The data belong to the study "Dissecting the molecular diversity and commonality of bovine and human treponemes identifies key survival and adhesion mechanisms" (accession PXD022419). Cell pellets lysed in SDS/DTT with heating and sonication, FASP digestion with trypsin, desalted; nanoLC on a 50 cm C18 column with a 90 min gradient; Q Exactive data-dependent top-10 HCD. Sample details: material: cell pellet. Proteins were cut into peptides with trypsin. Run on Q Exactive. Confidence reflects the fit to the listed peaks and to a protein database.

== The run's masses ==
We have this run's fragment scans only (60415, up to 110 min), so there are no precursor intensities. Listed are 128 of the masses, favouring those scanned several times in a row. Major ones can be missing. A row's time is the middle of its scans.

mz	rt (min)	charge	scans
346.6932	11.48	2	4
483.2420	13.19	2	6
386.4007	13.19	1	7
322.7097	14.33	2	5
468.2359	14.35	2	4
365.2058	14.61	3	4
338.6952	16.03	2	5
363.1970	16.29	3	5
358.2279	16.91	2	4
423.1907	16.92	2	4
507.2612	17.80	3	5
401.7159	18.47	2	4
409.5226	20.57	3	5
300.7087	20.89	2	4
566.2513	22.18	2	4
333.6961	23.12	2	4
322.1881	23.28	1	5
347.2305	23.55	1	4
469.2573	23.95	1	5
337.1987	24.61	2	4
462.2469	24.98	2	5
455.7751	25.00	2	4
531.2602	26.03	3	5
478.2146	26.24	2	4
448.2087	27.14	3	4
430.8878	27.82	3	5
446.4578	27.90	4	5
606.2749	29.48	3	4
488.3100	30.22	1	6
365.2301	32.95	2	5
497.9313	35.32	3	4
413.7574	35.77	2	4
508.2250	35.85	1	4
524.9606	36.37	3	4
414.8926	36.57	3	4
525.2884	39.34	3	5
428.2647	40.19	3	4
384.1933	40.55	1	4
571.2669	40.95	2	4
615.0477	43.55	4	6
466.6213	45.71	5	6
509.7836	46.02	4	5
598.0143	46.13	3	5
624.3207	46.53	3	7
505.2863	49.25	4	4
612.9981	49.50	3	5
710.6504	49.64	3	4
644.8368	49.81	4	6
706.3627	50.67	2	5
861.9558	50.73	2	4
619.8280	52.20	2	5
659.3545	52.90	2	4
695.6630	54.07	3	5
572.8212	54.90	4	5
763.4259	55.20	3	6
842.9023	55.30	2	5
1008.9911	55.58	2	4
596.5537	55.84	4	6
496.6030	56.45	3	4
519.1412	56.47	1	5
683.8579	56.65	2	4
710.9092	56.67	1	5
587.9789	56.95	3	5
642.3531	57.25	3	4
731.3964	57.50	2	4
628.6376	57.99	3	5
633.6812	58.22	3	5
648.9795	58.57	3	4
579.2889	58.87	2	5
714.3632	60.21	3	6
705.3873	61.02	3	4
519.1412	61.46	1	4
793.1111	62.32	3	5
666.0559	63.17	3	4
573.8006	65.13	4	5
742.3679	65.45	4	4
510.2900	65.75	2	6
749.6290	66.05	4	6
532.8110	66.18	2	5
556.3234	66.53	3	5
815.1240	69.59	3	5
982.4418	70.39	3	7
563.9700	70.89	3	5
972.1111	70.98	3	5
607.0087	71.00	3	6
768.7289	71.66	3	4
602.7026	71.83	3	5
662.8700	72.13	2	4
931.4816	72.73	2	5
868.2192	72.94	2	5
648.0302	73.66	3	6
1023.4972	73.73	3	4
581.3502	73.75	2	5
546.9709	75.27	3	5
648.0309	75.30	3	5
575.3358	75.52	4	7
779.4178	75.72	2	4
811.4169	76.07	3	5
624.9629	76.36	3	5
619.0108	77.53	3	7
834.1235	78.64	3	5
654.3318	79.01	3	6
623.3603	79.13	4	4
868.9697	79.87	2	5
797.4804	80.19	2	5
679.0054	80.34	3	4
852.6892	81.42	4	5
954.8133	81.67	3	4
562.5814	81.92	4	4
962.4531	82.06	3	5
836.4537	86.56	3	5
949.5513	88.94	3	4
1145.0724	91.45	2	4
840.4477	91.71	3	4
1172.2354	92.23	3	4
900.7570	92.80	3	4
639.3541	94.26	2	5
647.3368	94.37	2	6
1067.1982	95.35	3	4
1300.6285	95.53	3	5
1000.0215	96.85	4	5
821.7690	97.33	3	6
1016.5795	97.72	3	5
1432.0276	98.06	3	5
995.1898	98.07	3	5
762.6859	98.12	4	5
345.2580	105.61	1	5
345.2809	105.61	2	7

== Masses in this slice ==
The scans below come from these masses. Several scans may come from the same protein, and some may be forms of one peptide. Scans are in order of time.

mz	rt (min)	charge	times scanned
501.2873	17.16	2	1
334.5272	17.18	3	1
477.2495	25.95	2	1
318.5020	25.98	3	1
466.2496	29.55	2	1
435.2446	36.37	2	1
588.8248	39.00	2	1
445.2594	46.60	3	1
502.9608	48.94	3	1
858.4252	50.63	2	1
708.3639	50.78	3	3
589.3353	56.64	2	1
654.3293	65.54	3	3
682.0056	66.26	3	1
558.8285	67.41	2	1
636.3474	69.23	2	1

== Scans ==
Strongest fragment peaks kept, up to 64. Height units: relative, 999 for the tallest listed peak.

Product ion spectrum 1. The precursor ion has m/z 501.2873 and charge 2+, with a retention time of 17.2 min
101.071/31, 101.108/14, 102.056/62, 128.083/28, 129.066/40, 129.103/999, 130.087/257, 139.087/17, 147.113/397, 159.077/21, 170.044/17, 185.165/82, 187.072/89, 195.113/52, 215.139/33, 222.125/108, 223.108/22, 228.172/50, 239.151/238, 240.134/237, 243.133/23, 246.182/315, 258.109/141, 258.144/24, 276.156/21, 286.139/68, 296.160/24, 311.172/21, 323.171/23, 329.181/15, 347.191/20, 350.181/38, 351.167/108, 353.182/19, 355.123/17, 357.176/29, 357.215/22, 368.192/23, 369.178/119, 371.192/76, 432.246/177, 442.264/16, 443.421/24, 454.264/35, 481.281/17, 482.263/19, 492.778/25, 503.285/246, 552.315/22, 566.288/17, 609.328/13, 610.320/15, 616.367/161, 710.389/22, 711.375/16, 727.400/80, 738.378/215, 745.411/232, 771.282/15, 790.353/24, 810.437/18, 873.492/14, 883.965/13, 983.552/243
Identified fragments: a1 at 101.071, immonium K at 101.108, immonium E at 102.056, AG internal at 129.066, y1-H2O at 129.103, y1-NH3 at 130.087, y1 at 147.113, GE-CO internal at 159.077, GE internal at 187.072, EL-CO internal at 215.139, y2-H2O at 228.172, b2-H2O at 239.151, b2-NH3 at 240.134, EL internal at 243.133, y2 at 246.182, AGE internal at 258.109, KE internal at 258.144, GEV internal at 286.139, AGEV internal at 357.176, y3-H2O at 357.215, b3-H2O at 368.192, b3-NH3 at 369.178, ELAG internal at 371.192, y4 at 432.246, KELA internal at 442.264, b4-H2O at 481.281, b4-NH3 at 482.263, prec-NH3++ at 492.778, y5 at 503.285, b5-H2O at 552.315, b6-NH3 at 610.320, y6 at 616.367, y7-H2O at 727.400, b7-H2O at 738.378, y7 at 745.411
Peptide call: QKELAGEVK
Confidence in the match: 0.99
Protein: Large ribosomal subunit protein uL29 (rpmC, A0A0B7GXN8, Treponema phagedenis)

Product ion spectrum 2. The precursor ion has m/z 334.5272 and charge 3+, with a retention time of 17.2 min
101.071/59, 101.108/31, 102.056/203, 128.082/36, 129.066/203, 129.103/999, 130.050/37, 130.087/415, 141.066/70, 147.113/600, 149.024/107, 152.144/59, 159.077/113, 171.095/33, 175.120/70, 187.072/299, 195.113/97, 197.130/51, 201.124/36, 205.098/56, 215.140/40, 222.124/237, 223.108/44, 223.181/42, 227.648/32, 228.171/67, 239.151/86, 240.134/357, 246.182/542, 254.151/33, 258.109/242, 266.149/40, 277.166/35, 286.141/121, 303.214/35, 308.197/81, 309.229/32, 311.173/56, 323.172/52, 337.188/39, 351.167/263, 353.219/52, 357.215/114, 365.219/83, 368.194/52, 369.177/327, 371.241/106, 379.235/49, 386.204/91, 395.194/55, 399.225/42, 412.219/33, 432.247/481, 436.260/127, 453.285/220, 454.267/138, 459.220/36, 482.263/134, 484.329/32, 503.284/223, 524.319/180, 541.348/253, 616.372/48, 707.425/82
Same neutral mass as scan 1, in a different charge state and at about the same time. Recurring here: that scan's y1, y2, y4, y5 and y6.
Identified fragments: a1 at 101.071, immonium K at 101.108, immonium E at 102.056, y1-H2O at 129.103, y1-NH3 at 130.087, y1 at 147.113, y2-H2O at 228.171, b2-H2O at 239.151, b2-NH3 at 240.134, y2 at 246.182, AGE internal at 258.109, GEV internal at 286.141, y3-H2O at 357.215, b3-H2O at 368.194, b3-NH3 at 369.177, b3 at 386.204, y4 at 432.247, b4-NH3 at 482.263, y5 at 503.284, y6 at 616.372
Peptide call: QKELAGEVK
Confidence in the match: 0.99
Protein: Large ribosomal subunit protein uL29 (rpmC, A0A0B7GXN8, Treponema phagedenis)

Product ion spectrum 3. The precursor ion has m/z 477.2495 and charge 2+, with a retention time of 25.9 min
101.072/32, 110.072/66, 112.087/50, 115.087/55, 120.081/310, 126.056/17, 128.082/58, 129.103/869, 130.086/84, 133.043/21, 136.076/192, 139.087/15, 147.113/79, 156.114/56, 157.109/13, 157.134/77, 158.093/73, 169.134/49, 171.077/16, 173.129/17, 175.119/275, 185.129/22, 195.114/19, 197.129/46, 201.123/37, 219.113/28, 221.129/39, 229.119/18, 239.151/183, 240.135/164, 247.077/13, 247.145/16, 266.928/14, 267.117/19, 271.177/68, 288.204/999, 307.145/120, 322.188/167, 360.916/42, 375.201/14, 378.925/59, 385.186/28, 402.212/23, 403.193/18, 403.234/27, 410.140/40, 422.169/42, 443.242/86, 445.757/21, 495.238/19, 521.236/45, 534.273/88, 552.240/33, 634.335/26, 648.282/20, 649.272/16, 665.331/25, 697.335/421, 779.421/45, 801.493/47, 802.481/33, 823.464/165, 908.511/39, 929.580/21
Identified fragments: a1 at 101.072, immonium R-NH3 at 112.087, immonium Y at 136.076, y1-H2O at 157.109, y1-NH3 at 158.093, y1 at 175.119, DL-CO internal at 201.123, DL internal at 229.119, b2-H2O at 239.151, b2-NH3 at 240.135, MD internal at 247.077, y2-NH3 at 271.177, y2 at 288.204, b3-H2O at 402.212, y3 at 403.234, YMD internal at 410.140, y4 at 534.273, b5-H2O at 648.282, b5-NH3 at 649.272, y5 at 697.335
Peptide call: QKYMDLR
Confidence in the match: 0.98
Protein: Large ribosomal subunit protein uL29 (rpmC, A0A0B7GXN8, Treponema phagedenis)

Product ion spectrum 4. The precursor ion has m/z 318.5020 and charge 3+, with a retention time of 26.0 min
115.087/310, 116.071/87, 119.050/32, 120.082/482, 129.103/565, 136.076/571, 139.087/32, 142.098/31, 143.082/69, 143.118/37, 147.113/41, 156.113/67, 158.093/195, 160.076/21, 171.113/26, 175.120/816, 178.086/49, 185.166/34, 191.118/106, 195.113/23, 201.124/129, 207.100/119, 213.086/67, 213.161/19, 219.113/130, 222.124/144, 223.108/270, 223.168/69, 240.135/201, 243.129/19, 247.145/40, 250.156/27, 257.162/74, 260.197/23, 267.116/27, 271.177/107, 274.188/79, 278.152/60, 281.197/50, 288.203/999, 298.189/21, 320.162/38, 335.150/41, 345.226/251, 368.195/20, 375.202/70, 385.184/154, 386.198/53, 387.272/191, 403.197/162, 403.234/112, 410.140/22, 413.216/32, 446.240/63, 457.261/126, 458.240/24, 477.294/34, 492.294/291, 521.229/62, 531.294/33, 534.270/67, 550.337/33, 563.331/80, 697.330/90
The same neutral mass as scan 3, in a different charge state and at about the same time. Recurring here: scan 3's y1, y2, y3, y4 and y5.
Identified fragments: immonium Y at 136.076, y1-NH3 at 158.093, y1 at 175.120, b2-NH3 at 240.135, b2 at 257.162, y2-NH3 at 271.177, y2 at 288.203, y3-NH3 at 386.198, b3-NH3 at 403.197, y3 at 403.234, YMD internal at 410.140, y6++ at 413.216, y4 at 534.270, y5 at 697.330
Peptide call: QKYMDLR
Confidence in the match: 0.99
Protein: Large ribosomal subunit protein uL29 (rpmC, A0A0B7GXN8, Treponema phagedenis)

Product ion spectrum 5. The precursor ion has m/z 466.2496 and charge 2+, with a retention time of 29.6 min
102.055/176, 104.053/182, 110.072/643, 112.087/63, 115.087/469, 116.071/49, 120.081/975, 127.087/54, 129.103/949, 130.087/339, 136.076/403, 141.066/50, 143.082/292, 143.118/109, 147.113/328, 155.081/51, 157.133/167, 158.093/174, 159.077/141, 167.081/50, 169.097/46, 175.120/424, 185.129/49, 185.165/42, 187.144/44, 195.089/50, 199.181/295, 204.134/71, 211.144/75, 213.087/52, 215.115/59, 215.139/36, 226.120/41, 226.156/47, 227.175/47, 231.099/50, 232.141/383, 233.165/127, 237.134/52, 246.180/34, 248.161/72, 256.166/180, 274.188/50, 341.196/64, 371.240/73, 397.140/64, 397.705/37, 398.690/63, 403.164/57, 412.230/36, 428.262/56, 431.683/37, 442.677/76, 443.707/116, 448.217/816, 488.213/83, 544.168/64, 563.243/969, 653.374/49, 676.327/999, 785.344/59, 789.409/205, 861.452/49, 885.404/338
Identified fragments: immonium E at 102.055, immonium R-NH3 at 112.087, a2 at 115.087, b2 at 143.082, AL-CO internal at 157.133, y1-NH3 at 158.093, y1 at 175.120, AL internal at 185.129, LL-CO internal at 199.181, y2-NH3 at 215.115, LL internal at 227.175, y2 at 232.141, b3 at 256.166, y4 at 448.217, y5 at 563.243, y6 at 676.327, y7 at 789.409
Peptide call: AALLDSEGR
Confidence in the match: 0.99
Protein: 2-hydroxyacyl-CoA dehydratase (FUT82_00075, A0AAF1DB93, Treponema phagedenis)

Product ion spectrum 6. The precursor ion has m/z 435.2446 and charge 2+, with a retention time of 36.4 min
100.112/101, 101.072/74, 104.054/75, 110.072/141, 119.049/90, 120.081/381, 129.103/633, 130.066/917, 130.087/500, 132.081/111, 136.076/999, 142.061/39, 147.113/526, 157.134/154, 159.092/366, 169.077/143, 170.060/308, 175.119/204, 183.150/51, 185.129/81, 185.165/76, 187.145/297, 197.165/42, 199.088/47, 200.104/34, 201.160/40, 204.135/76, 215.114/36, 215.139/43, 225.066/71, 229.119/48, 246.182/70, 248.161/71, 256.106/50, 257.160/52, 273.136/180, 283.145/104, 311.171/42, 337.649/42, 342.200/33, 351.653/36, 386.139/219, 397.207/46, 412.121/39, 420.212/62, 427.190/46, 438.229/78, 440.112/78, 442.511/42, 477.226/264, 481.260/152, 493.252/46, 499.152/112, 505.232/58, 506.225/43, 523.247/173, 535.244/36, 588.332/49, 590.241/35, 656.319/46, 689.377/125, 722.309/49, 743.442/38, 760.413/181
Identified fragments: none made
Peptide call: unknown

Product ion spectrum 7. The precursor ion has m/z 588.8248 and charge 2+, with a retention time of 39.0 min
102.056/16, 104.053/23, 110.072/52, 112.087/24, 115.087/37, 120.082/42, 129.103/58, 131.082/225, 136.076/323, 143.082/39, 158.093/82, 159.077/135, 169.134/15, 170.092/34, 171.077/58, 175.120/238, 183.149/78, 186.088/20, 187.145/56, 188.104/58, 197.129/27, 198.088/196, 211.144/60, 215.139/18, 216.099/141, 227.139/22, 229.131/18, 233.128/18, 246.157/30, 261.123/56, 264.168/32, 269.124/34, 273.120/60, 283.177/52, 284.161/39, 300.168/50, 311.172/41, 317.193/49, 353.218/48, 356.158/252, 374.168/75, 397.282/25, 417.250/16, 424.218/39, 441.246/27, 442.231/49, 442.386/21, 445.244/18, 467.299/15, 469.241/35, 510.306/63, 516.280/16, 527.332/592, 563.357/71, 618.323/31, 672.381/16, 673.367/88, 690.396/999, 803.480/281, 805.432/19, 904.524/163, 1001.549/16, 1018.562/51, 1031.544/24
Identified fragments: immonium R-NH3 at 112.087, AA-CO internal at 115.087, a2 at 131.082, immonium Y at 136.076, AA internal at 143.082, y1-NH3 at 158.093, b2 at 159.077, y1 at 175.120, PI-CO internal at 183.149, AN internal at 186.088, TI-CO internal at 187.145, NT-CO internal at 188.104, TI-H2O internal at 197.129, NT-H2O internal at 198.088, PI internal at 211.144, TI internal at 215.139, NT internal at 216.099, y2-NH3 at 229.131, YP-CO internal at 233.128, y2 at 246.157, YP internal at 261.123, y5++ at 264.168, b3 at 273.120, y3-NH3 at 300.168, y3 at 317.193, PIAA internal at 353.218, b4-H2O at 356.158, b4 at 374.168, YPIA internal at 445.244, b5-H2O at 469.241, y5-NH3 at 510.306, y5 at 527.332, y6-NH3 at 673.367, y6 at 690.396, y7 at 803.480, y8 at 904.524, y9-NH3 at 1001.549, y9 at 1018.562
Peptide call: SANTIYPIAAR
Confidence in the match: 0.99
Protein: 2-hydroxyacyl-CoA dehydratase (FUT82_00075, A0AAF1DB93, Treponema phagedenis)

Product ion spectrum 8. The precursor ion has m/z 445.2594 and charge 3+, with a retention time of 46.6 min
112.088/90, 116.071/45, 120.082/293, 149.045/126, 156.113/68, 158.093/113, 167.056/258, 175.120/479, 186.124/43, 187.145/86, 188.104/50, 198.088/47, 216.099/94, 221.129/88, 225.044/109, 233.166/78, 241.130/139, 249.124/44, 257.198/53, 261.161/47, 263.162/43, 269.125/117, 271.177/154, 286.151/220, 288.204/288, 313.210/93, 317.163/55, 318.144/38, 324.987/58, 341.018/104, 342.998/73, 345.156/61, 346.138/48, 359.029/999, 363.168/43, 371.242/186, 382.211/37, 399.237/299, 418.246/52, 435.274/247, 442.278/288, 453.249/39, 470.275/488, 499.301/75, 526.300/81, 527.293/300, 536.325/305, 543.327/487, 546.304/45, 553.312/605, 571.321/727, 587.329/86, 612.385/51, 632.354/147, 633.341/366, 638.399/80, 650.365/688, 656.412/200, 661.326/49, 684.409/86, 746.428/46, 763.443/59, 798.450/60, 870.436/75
Identified fragments: immonium R-NH3 at 112.088, immonium F at 120.082, y1-NH3 at 158.093, y1 at 175.120, NT-CO internal at 188.104, NT-H2O internal at 198.088, NT internal at 216.099, TF-CO internal at 221.129, FL-CO internal at 233.166, TF internal at 249.124, FL internal at 261.161, b2-NH3 at 269.125, y2-NH3 at 271.177, b2 at 286.151, y2 at 288.204, NTF-H2O internal at 345.156, NTF internal at 363.168, a3 at 371.242, b3-NH3 at 382.211, b3 at 399.237, y3-NH3 at 418.246, y3 at 435.274, a4 at 442.278, b4-NH3 at 453.249, b4 at 470.275, y4 at 536.325, a5 at 543.327, b5-H2O at 553.312, b5 at 571.321, y5-H2O at 632.354, y5-NH3 at 633.341, y5 at 650.365, a6 at 656.412, b6 at 684.409, y6-NH3 at 746.428, y6 at 763.443, b7 at 798.450
Peptide call: REIATINTFLR
Confidence in the match: 0.99
Protein: Large ribosomal subunit protein uL29 (rpmC, A0A0B7GXN8, Treponema phagedenis)

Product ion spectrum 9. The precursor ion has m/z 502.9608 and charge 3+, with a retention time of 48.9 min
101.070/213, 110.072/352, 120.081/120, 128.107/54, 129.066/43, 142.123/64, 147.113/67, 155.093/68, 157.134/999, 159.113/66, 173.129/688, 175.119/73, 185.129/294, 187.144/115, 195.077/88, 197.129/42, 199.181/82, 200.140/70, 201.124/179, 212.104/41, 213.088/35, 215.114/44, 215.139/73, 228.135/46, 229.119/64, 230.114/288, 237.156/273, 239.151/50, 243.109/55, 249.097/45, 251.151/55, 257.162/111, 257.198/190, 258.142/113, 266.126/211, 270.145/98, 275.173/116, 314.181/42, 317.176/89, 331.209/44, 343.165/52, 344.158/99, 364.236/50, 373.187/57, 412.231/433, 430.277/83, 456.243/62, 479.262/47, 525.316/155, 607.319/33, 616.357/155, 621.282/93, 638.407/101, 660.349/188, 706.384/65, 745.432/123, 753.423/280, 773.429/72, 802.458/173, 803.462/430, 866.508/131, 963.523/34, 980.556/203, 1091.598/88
Identified fragments: immonium Q at 101.070, immonium H at 110.072, y1 at 147.113, a2 at 157.134, b2 at 185.129, y2-H2O at 257.162, y2-NH3 at 258.142, y2 at 275.173, NID internal at 343.165, TQN internal at 344.158, LLH internal at 364.236, y3 at 412.231, DLLH internal at 479.262, y4 at 525.316, y5 at 638.407, y6 at 753.423, y7 at 866.508, y8-NH3 at 963.523, y8 at 980.556, y9-NH3 at 1091.598
Peptide call: ALITQNIDLLHQK
Confidence in the match: 0.99
Protein: NAD-dependent protein deacetylase (cobB, A0A0B7H155, Treponema phagedenis)

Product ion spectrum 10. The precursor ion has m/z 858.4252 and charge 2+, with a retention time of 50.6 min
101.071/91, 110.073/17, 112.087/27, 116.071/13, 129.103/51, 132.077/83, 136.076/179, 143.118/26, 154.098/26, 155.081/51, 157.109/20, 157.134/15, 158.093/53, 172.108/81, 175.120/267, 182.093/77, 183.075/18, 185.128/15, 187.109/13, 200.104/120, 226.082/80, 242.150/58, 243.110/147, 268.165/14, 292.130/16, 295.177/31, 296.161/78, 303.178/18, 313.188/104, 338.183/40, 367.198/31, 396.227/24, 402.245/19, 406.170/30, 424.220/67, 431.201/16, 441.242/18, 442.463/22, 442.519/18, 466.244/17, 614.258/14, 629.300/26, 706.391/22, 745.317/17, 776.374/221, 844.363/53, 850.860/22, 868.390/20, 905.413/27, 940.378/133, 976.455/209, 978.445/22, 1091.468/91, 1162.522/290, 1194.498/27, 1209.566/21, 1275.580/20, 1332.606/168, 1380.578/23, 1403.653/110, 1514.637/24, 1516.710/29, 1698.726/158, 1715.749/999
Identified fragments: a1 at 101.071, immonium R-NH3 at 112.087, y1-H2O at 157.109, AL-CO internal at 157.134, y1-NH3 at 158.093, a2 at 172.108, y1 at 175.120, b2-H2O at 182.093, b2-NH3 at 183.075, AL internal at 185.128, b2 at 200.104, LAG internal at 242.150, b3-H2O at 295.177, b3-NH3 at 296.161, y2 at 303.178, b3 at 313.188, b4-NH3 at 367.198, y3 at 402.245, b5-NH3 at 424.220, b5 at 441.242, y11-H2O++ at 629.300, y6 at 776.374, y7 at 905.413, y8 at 976.455, y9 at 1091.468, y10 at 1162.522, y11 at 1275.580, y12 at 1332.606, y13 at 1403.653
Peptide call: QALAGIADAEMNEVQR
Confidence in the match: 0.99
Protein: 2-hydroxyacyl-CoA dehydratase (FUT82_00075, A0AAF1DB93, Treponema phagedenis)

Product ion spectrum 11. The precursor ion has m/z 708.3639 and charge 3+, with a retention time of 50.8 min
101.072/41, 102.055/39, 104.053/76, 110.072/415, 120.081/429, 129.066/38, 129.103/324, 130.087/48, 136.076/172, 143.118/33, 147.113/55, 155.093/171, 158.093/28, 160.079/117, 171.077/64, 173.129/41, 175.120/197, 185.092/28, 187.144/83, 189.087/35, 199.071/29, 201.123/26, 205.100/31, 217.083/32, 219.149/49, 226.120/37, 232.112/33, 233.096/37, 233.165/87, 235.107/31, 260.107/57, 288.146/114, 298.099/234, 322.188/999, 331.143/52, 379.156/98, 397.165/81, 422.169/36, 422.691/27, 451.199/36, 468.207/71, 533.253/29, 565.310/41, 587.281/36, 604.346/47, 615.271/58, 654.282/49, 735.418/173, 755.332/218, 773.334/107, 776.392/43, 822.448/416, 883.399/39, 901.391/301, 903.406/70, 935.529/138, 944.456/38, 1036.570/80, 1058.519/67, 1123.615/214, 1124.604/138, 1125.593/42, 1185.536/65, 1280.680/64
Identified fragments: GA-CO internal at 101.072, immonium H at 110.072, immonium F at 120.081, GA internal at 129.066, y1-NH3 at 158.093, ST-H2O internal at 171.077, LS-CO internal at 173.129, y1 at 175.120, ST internal at 189.087, LS internal at 201.123, C[+57.0215]V-CO internal at 232.112, C[+57.0215]V internal at 260.107, b2 at 298.099, y2 at 322.188, C[+57.0215]VA internal at 331.143, b3-H2O at 379.156, b3 at 397.165, b8++ at 422.691, b9++ at 451.199, b4 at 468.207, y4 at 565.310, a5 at 587.281, b5 at 615.271, y6 at 735.418, b7-H2O at 755.332, b7 at 773.334, y7 at 822.448, b9-H2O at 883.399, b9 at 901.391, y8 at 935.529, y9 at 1036.570, y10 at 1123.615
Peptide call: HC[+57.0215]VAFTGAGVSTLSGIKDFR
Confidence in the match: 0.99
Protein: NAD-dependent protein deacetylase (cobB, A0A0B7H155, Treponema phagedenis)

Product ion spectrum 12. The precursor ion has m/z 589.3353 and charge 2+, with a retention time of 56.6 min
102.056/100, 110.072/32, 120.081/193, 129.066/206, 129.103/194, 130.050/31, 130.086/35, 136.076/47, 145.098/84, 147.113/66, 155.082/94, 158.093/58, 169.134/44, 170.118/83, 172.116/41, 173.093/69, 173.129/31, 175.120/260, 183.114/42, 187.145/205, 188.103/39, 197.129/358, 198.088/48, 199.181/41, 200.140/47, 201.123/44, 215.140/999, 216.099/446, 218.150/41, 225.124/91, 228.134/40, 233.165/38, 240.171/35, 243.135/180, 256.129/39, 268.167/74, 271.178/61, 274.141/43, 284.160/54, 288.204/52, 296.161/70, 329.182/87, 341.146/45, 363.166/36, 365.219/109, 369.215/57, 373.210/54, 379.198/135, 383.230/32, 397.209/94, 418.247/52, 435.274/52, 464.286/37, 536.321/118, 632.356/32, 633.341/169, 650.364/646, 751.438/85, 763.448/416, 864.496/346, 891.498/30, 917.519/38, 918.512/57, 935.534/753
Relative to scan 8, this peptide measures about 156.10 Da lighter. Shared peaks include scan 8's y1, y2, y3, y4, y5 and y6. Shifted by that mass: scan 8's b3 to 243.135 (b2 here).
Identified fragments: a1 at 102.056, immonium F at 120.081, AT-CO internal at 145.098, AT-H2O internal at 155.082, y1-NH3 at 158.093, AT internal at 173.093, y1 at 175.120, NT-CO internal at 188.103, NT-H2O internal at 198.088, IN-CO internal at 200.140, a2 at 215.140, NT internal at 216.099, b2-H2O at 225.124, IN internal at 228.134, b2 at 243.135, y2-NH3 at 271.178, y2 at 288.204, b3-H2O at 296.161, TIN internal at 329.182, NTF internal at 363.166, b4-H2O at 397.209, y3-NH3 at 418.247, y3 at 435.274, y4 at 536.321, y5-H2O at 632.356, y5-NH3 at 633.341, y5 at 650.364, y6 at 763.448, y7 at 864.496, y8-H2O at 917.519, y8-NH3 at 918.512, y8 at 935.534
Peptide call: EIATINTFLR
Confidence in the match: 0.99
Protein: Large ribosomal subunit protein uL29 (rpmC, A0A0B7GXN8, Treponema phagedenis)

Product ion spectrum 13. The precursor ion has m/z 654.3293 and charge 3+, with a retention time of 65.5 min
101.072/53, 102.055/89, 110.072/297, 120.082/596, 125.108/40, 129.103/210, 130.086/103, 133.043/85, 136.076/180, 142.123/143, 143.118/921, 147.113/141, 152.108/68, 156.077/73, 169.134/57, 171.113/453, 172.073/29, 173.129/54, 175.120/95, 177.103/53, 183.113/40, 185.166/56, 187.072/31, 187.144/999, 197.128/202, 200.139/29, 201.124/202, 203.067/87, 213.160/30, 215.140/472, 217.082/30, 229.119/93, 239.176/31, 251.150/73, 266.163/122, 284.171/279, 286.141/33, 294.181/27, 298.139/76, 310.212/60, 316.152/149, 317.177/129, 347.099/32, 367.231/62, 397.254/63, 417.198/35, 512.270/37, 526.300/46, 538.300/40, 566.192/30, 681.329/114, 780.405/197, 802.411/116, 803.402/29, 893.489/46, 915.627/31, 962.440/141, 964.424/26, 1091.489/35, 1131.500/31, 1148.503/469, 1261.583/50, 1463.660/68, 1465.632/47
Identified fragments: immonium E at 102.055, immonium H at 110.072, immonium F at 120.082, y1-H2O at 129.103, y1-NH3 at 130.086, immonium C(cam) at 133.043, a2 at 143.118, y1 at 147.113, b2 at 171.113, IS-CO internal at 173.129, IS-H2O internal at 183.113, VL-CO internal at 185.166, GE internal at 187.072, LT-CO internal at 187.144, LT-H2O internal at 197.128, IS internal at 201.124, SD internal at 203.067, VL internal at 213.160, LT internal at 215.140, DL internal at 229.119, LH internal at 251.150, y2-H2O at 266.163, y2 at 284.171, DLG internal at 286.141, ISD-H2O internal at 298.139, ISD internal at 316.152, b4-H2O at 367.231, y3 at 397.254, TISD internal at 417.198, y4 at 526.300, EC[+57.0215]FE internal at 566.192, y6 at 802.411, y7 at 962.440, y8 at 1091.489, y9 at 1148.503, y10 at 1261.583, y12 at 1463.660
Peptide call: AVLTISDLGEC[+57.0215]FEELHK
Confidence in the match: 0.99
Protein: NAD-dependent protein deacetylase (cobB, A0A0B7H155, Treponema phagedenis)

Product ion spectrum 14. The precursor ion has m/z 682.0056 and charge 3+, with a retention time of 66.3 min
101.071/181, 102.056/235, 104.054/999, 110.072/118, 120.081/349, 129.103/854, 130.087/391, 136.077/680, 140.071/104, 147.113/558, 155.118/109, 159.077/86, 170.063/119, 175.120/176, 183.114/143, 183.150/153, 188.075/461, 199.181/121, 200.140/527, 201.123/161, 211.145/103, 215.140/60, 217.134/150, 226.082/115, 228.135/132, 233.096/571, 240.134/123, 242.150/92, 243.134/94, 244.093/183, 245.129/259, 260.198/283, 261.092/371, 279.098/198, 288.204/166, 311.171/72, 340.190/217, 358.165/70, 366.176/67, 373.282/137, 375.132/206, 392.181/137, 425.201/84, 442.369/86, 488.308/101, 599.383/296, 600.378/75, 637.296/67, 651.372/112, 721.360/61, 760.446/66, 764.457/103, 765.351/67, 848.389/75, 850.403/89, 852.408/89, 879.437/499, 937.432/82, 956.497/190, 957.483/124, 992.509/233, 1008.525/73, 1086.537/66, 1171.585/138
Identified fragments: immonium Q at 101.071, immonium E at 102.056, immonium M at 104.054, y1-H2O at 129.103, y1-NH3 at 130.087, immonium Y at 136.077, y1 at 147.113, a2 at 233.096, y2 at 260.198, b2 at 261.092, y3 at 373.282, b3 at 375.132, LYD internal at 392.181, y4 at 488.308, y5 at 651.372, y6 at 764.457, y8 at 1008.525, y9 at 1171.585
Peptide call: MENLQEKYDELYDLIK
Confidence in the match: 0.99
Protein: NAD-dependent protein deacetylase (cobB, A0A0B7H155, Treponema phagedenis)

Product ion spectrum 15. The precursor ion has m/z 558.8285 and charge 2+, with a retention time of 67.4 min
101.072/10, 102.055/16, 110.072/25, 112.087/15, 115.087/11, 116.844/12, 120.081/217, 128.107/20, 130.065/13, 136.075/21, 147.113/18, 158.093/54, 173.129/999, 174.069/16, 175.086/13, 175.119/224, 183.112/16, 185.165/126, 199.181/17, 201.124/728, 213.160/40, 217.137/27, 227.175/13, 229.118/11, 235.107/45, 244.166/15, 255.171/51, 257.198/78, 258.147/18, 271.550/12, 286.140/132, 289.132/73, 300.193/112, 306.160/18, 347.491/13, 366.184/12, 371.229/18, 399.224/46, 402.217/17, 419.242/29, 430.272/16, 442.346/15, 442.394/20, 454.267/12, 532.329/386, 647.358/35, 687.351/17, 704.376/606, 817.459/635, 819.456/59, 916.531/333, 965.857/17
Identified fragments: immonium R-NH3 at 112.087, y1-NH3 at 158.093, a2 at 173.129, y1 at 175.119, b2-H2O at 183.112, LV-CO internal at 185.165, LL-CO internal at 199.181, b2 at 201.124, LV internal at 213.160, LL internal at 227.175, DL internal at 229.118, LGD internal at 286.140, y2-NH3 at 289.132, b3 at 300.193, y2 at 306.160, LGDL internal at 399.224, y3-NH3 at 402.217, y3 at 419.242, y4 at 532.329, y5 at 647.358, y6-NH3 at 687.351, y6 at 704.376, y7 at 817.459, y8 at 916.531
Peptide call: SLVLGDLLMR
Confidence in the match: 0.99
Protein: 2-hydroxyacyl-CoA dehydratase (FUT82_00075, A0AAF1DB93, Treponema phagedenis)

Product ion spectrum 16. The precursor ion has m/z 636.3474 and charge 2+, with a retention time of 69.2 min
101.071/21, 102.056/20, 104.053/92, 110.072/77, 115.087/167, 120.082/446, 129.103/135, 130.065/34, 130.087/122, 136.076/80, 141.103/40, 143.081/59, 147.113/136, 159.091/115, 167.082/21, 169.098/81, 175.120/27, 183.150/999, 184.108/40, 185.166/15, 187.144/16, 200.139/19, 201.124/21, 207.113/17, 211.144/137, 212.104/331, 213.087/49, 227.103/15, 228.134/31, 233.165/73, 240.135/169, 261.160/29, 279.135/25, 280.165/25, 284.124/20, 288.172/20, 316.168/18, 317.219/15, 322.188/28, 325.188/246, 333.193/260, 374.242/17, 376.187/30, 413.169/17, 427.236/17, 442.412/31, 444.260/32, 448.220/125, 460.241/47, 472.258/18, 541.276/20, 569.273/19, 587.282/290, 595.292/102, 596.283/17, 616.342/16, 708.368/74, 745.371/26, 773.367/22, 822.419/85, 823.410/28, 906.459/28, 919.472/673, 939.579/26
Identified fragments: a2 at 115.087, immonium F at 120.082, y1-H2O at 129.103, y1-NH3 at 130.087, AP-CO internal at 141.103, b2 at 143.081, y1 at 147.113, immonium W at 159.091, AP internal at 169.098, PI-CO internal at 183.150, PN-CO internal at 184.108, NL-CO internal at 200.139, PI internal at 211.144, PN internal at 212.104, NL internal at 228.134, LF-CO internal at 233.165, b3 at 240.135, LF internal at 261.160, y2-NH3 at 316.168, IPN internal at 325.188, y2 at 333.193, LFD internal at 376.187, y3 at 448.220, y7++ at 460.241, PNLF internal at 472.258, PNLFD internal at 587.282, y4 at 595.292, y5 at 708.368, PNLFDW internal at 773.367, y6 at 822.419, y7 at 919.472
Peptide call: AAPIPNLFDWK
Confidence in the match: 0.99
Protein: 2-hydroxyacyl-CoA dehydratase (FUT82_00075, A0AAF1DB93, Treponema phagedenis)

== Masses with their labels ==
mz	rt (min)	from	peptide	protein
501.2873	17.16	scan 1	QKELAGEVK	rpmC
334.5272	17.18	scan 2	QKELAGEVK	rpmC
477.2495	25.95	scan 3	QKYMDLR	rpmC
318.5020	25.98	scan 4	QKYMDLR	rpmC
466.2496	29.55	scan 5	AALLDSEGR	2-hydroxyacyl-CoA dehydratase (A0AAF1DB93)
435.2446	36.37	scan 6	unlabelled	-
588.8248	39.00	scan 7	SANTIYPIAAR	2-hydroxyacyl-CoA dehydratase (A0AAF1DB93)
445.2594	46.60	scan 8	REIATINTFLR	rpmC
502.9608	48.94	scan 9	ALITQNIDLLHQK	cobB
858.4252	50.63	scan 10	QALAGIADAEMNEVQR	2-hydroxyacyl-CoA dehydratase (A0AAF1DB93)
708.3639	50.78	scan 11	HC[+57.0215]VAFTGAGVSTLSGIKDFR	cobB
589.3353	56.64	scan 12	EIATINTFLR	rpmC
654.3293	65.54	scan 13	AVLTISDLGEC[+57.0215]FEELHK	cobB
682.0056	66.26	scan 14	MENLQEKYDELYDLIK	cobB
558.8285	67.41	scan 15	SLVLGDLLMR	2-hydroxyacyl-CoA dehydratase (A0AAF1DB93)
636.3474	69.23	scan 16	AAPIPNLFDWK	2-hydroxyacyl-CoA dehydratase (A0AAF1DB93)

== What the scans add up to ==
- Scans 1, 2, 3, 4, 8 and 12: 4 peptides of Large ribosomal subunit protein uL29 (rpmC, A0A0B7GXN8, Treponema phagedenis). These scans cover residues 23-29 and 48-67 of its 67 residues.
- Scans 5, 7, 10, 15 and 16: 5 peptides of 2-hydroxyacyl-CoA dehydratase (FUT82_00075, A0AAF1DB93, Treponema phagedenis). These scans cover residues 160-170, 353-368, 416-424, 742-752 and 1247-1256 of its 1552 residues.
- Scans 9, 11, 13 and 14: 4 peptides of NAD-dependent protein deacetylase (cobB, A0A0B7H155, Treponema phagedenis). These scans cover residues 1-16, 20-39, 100-112 and 230-246 of its 249 residues.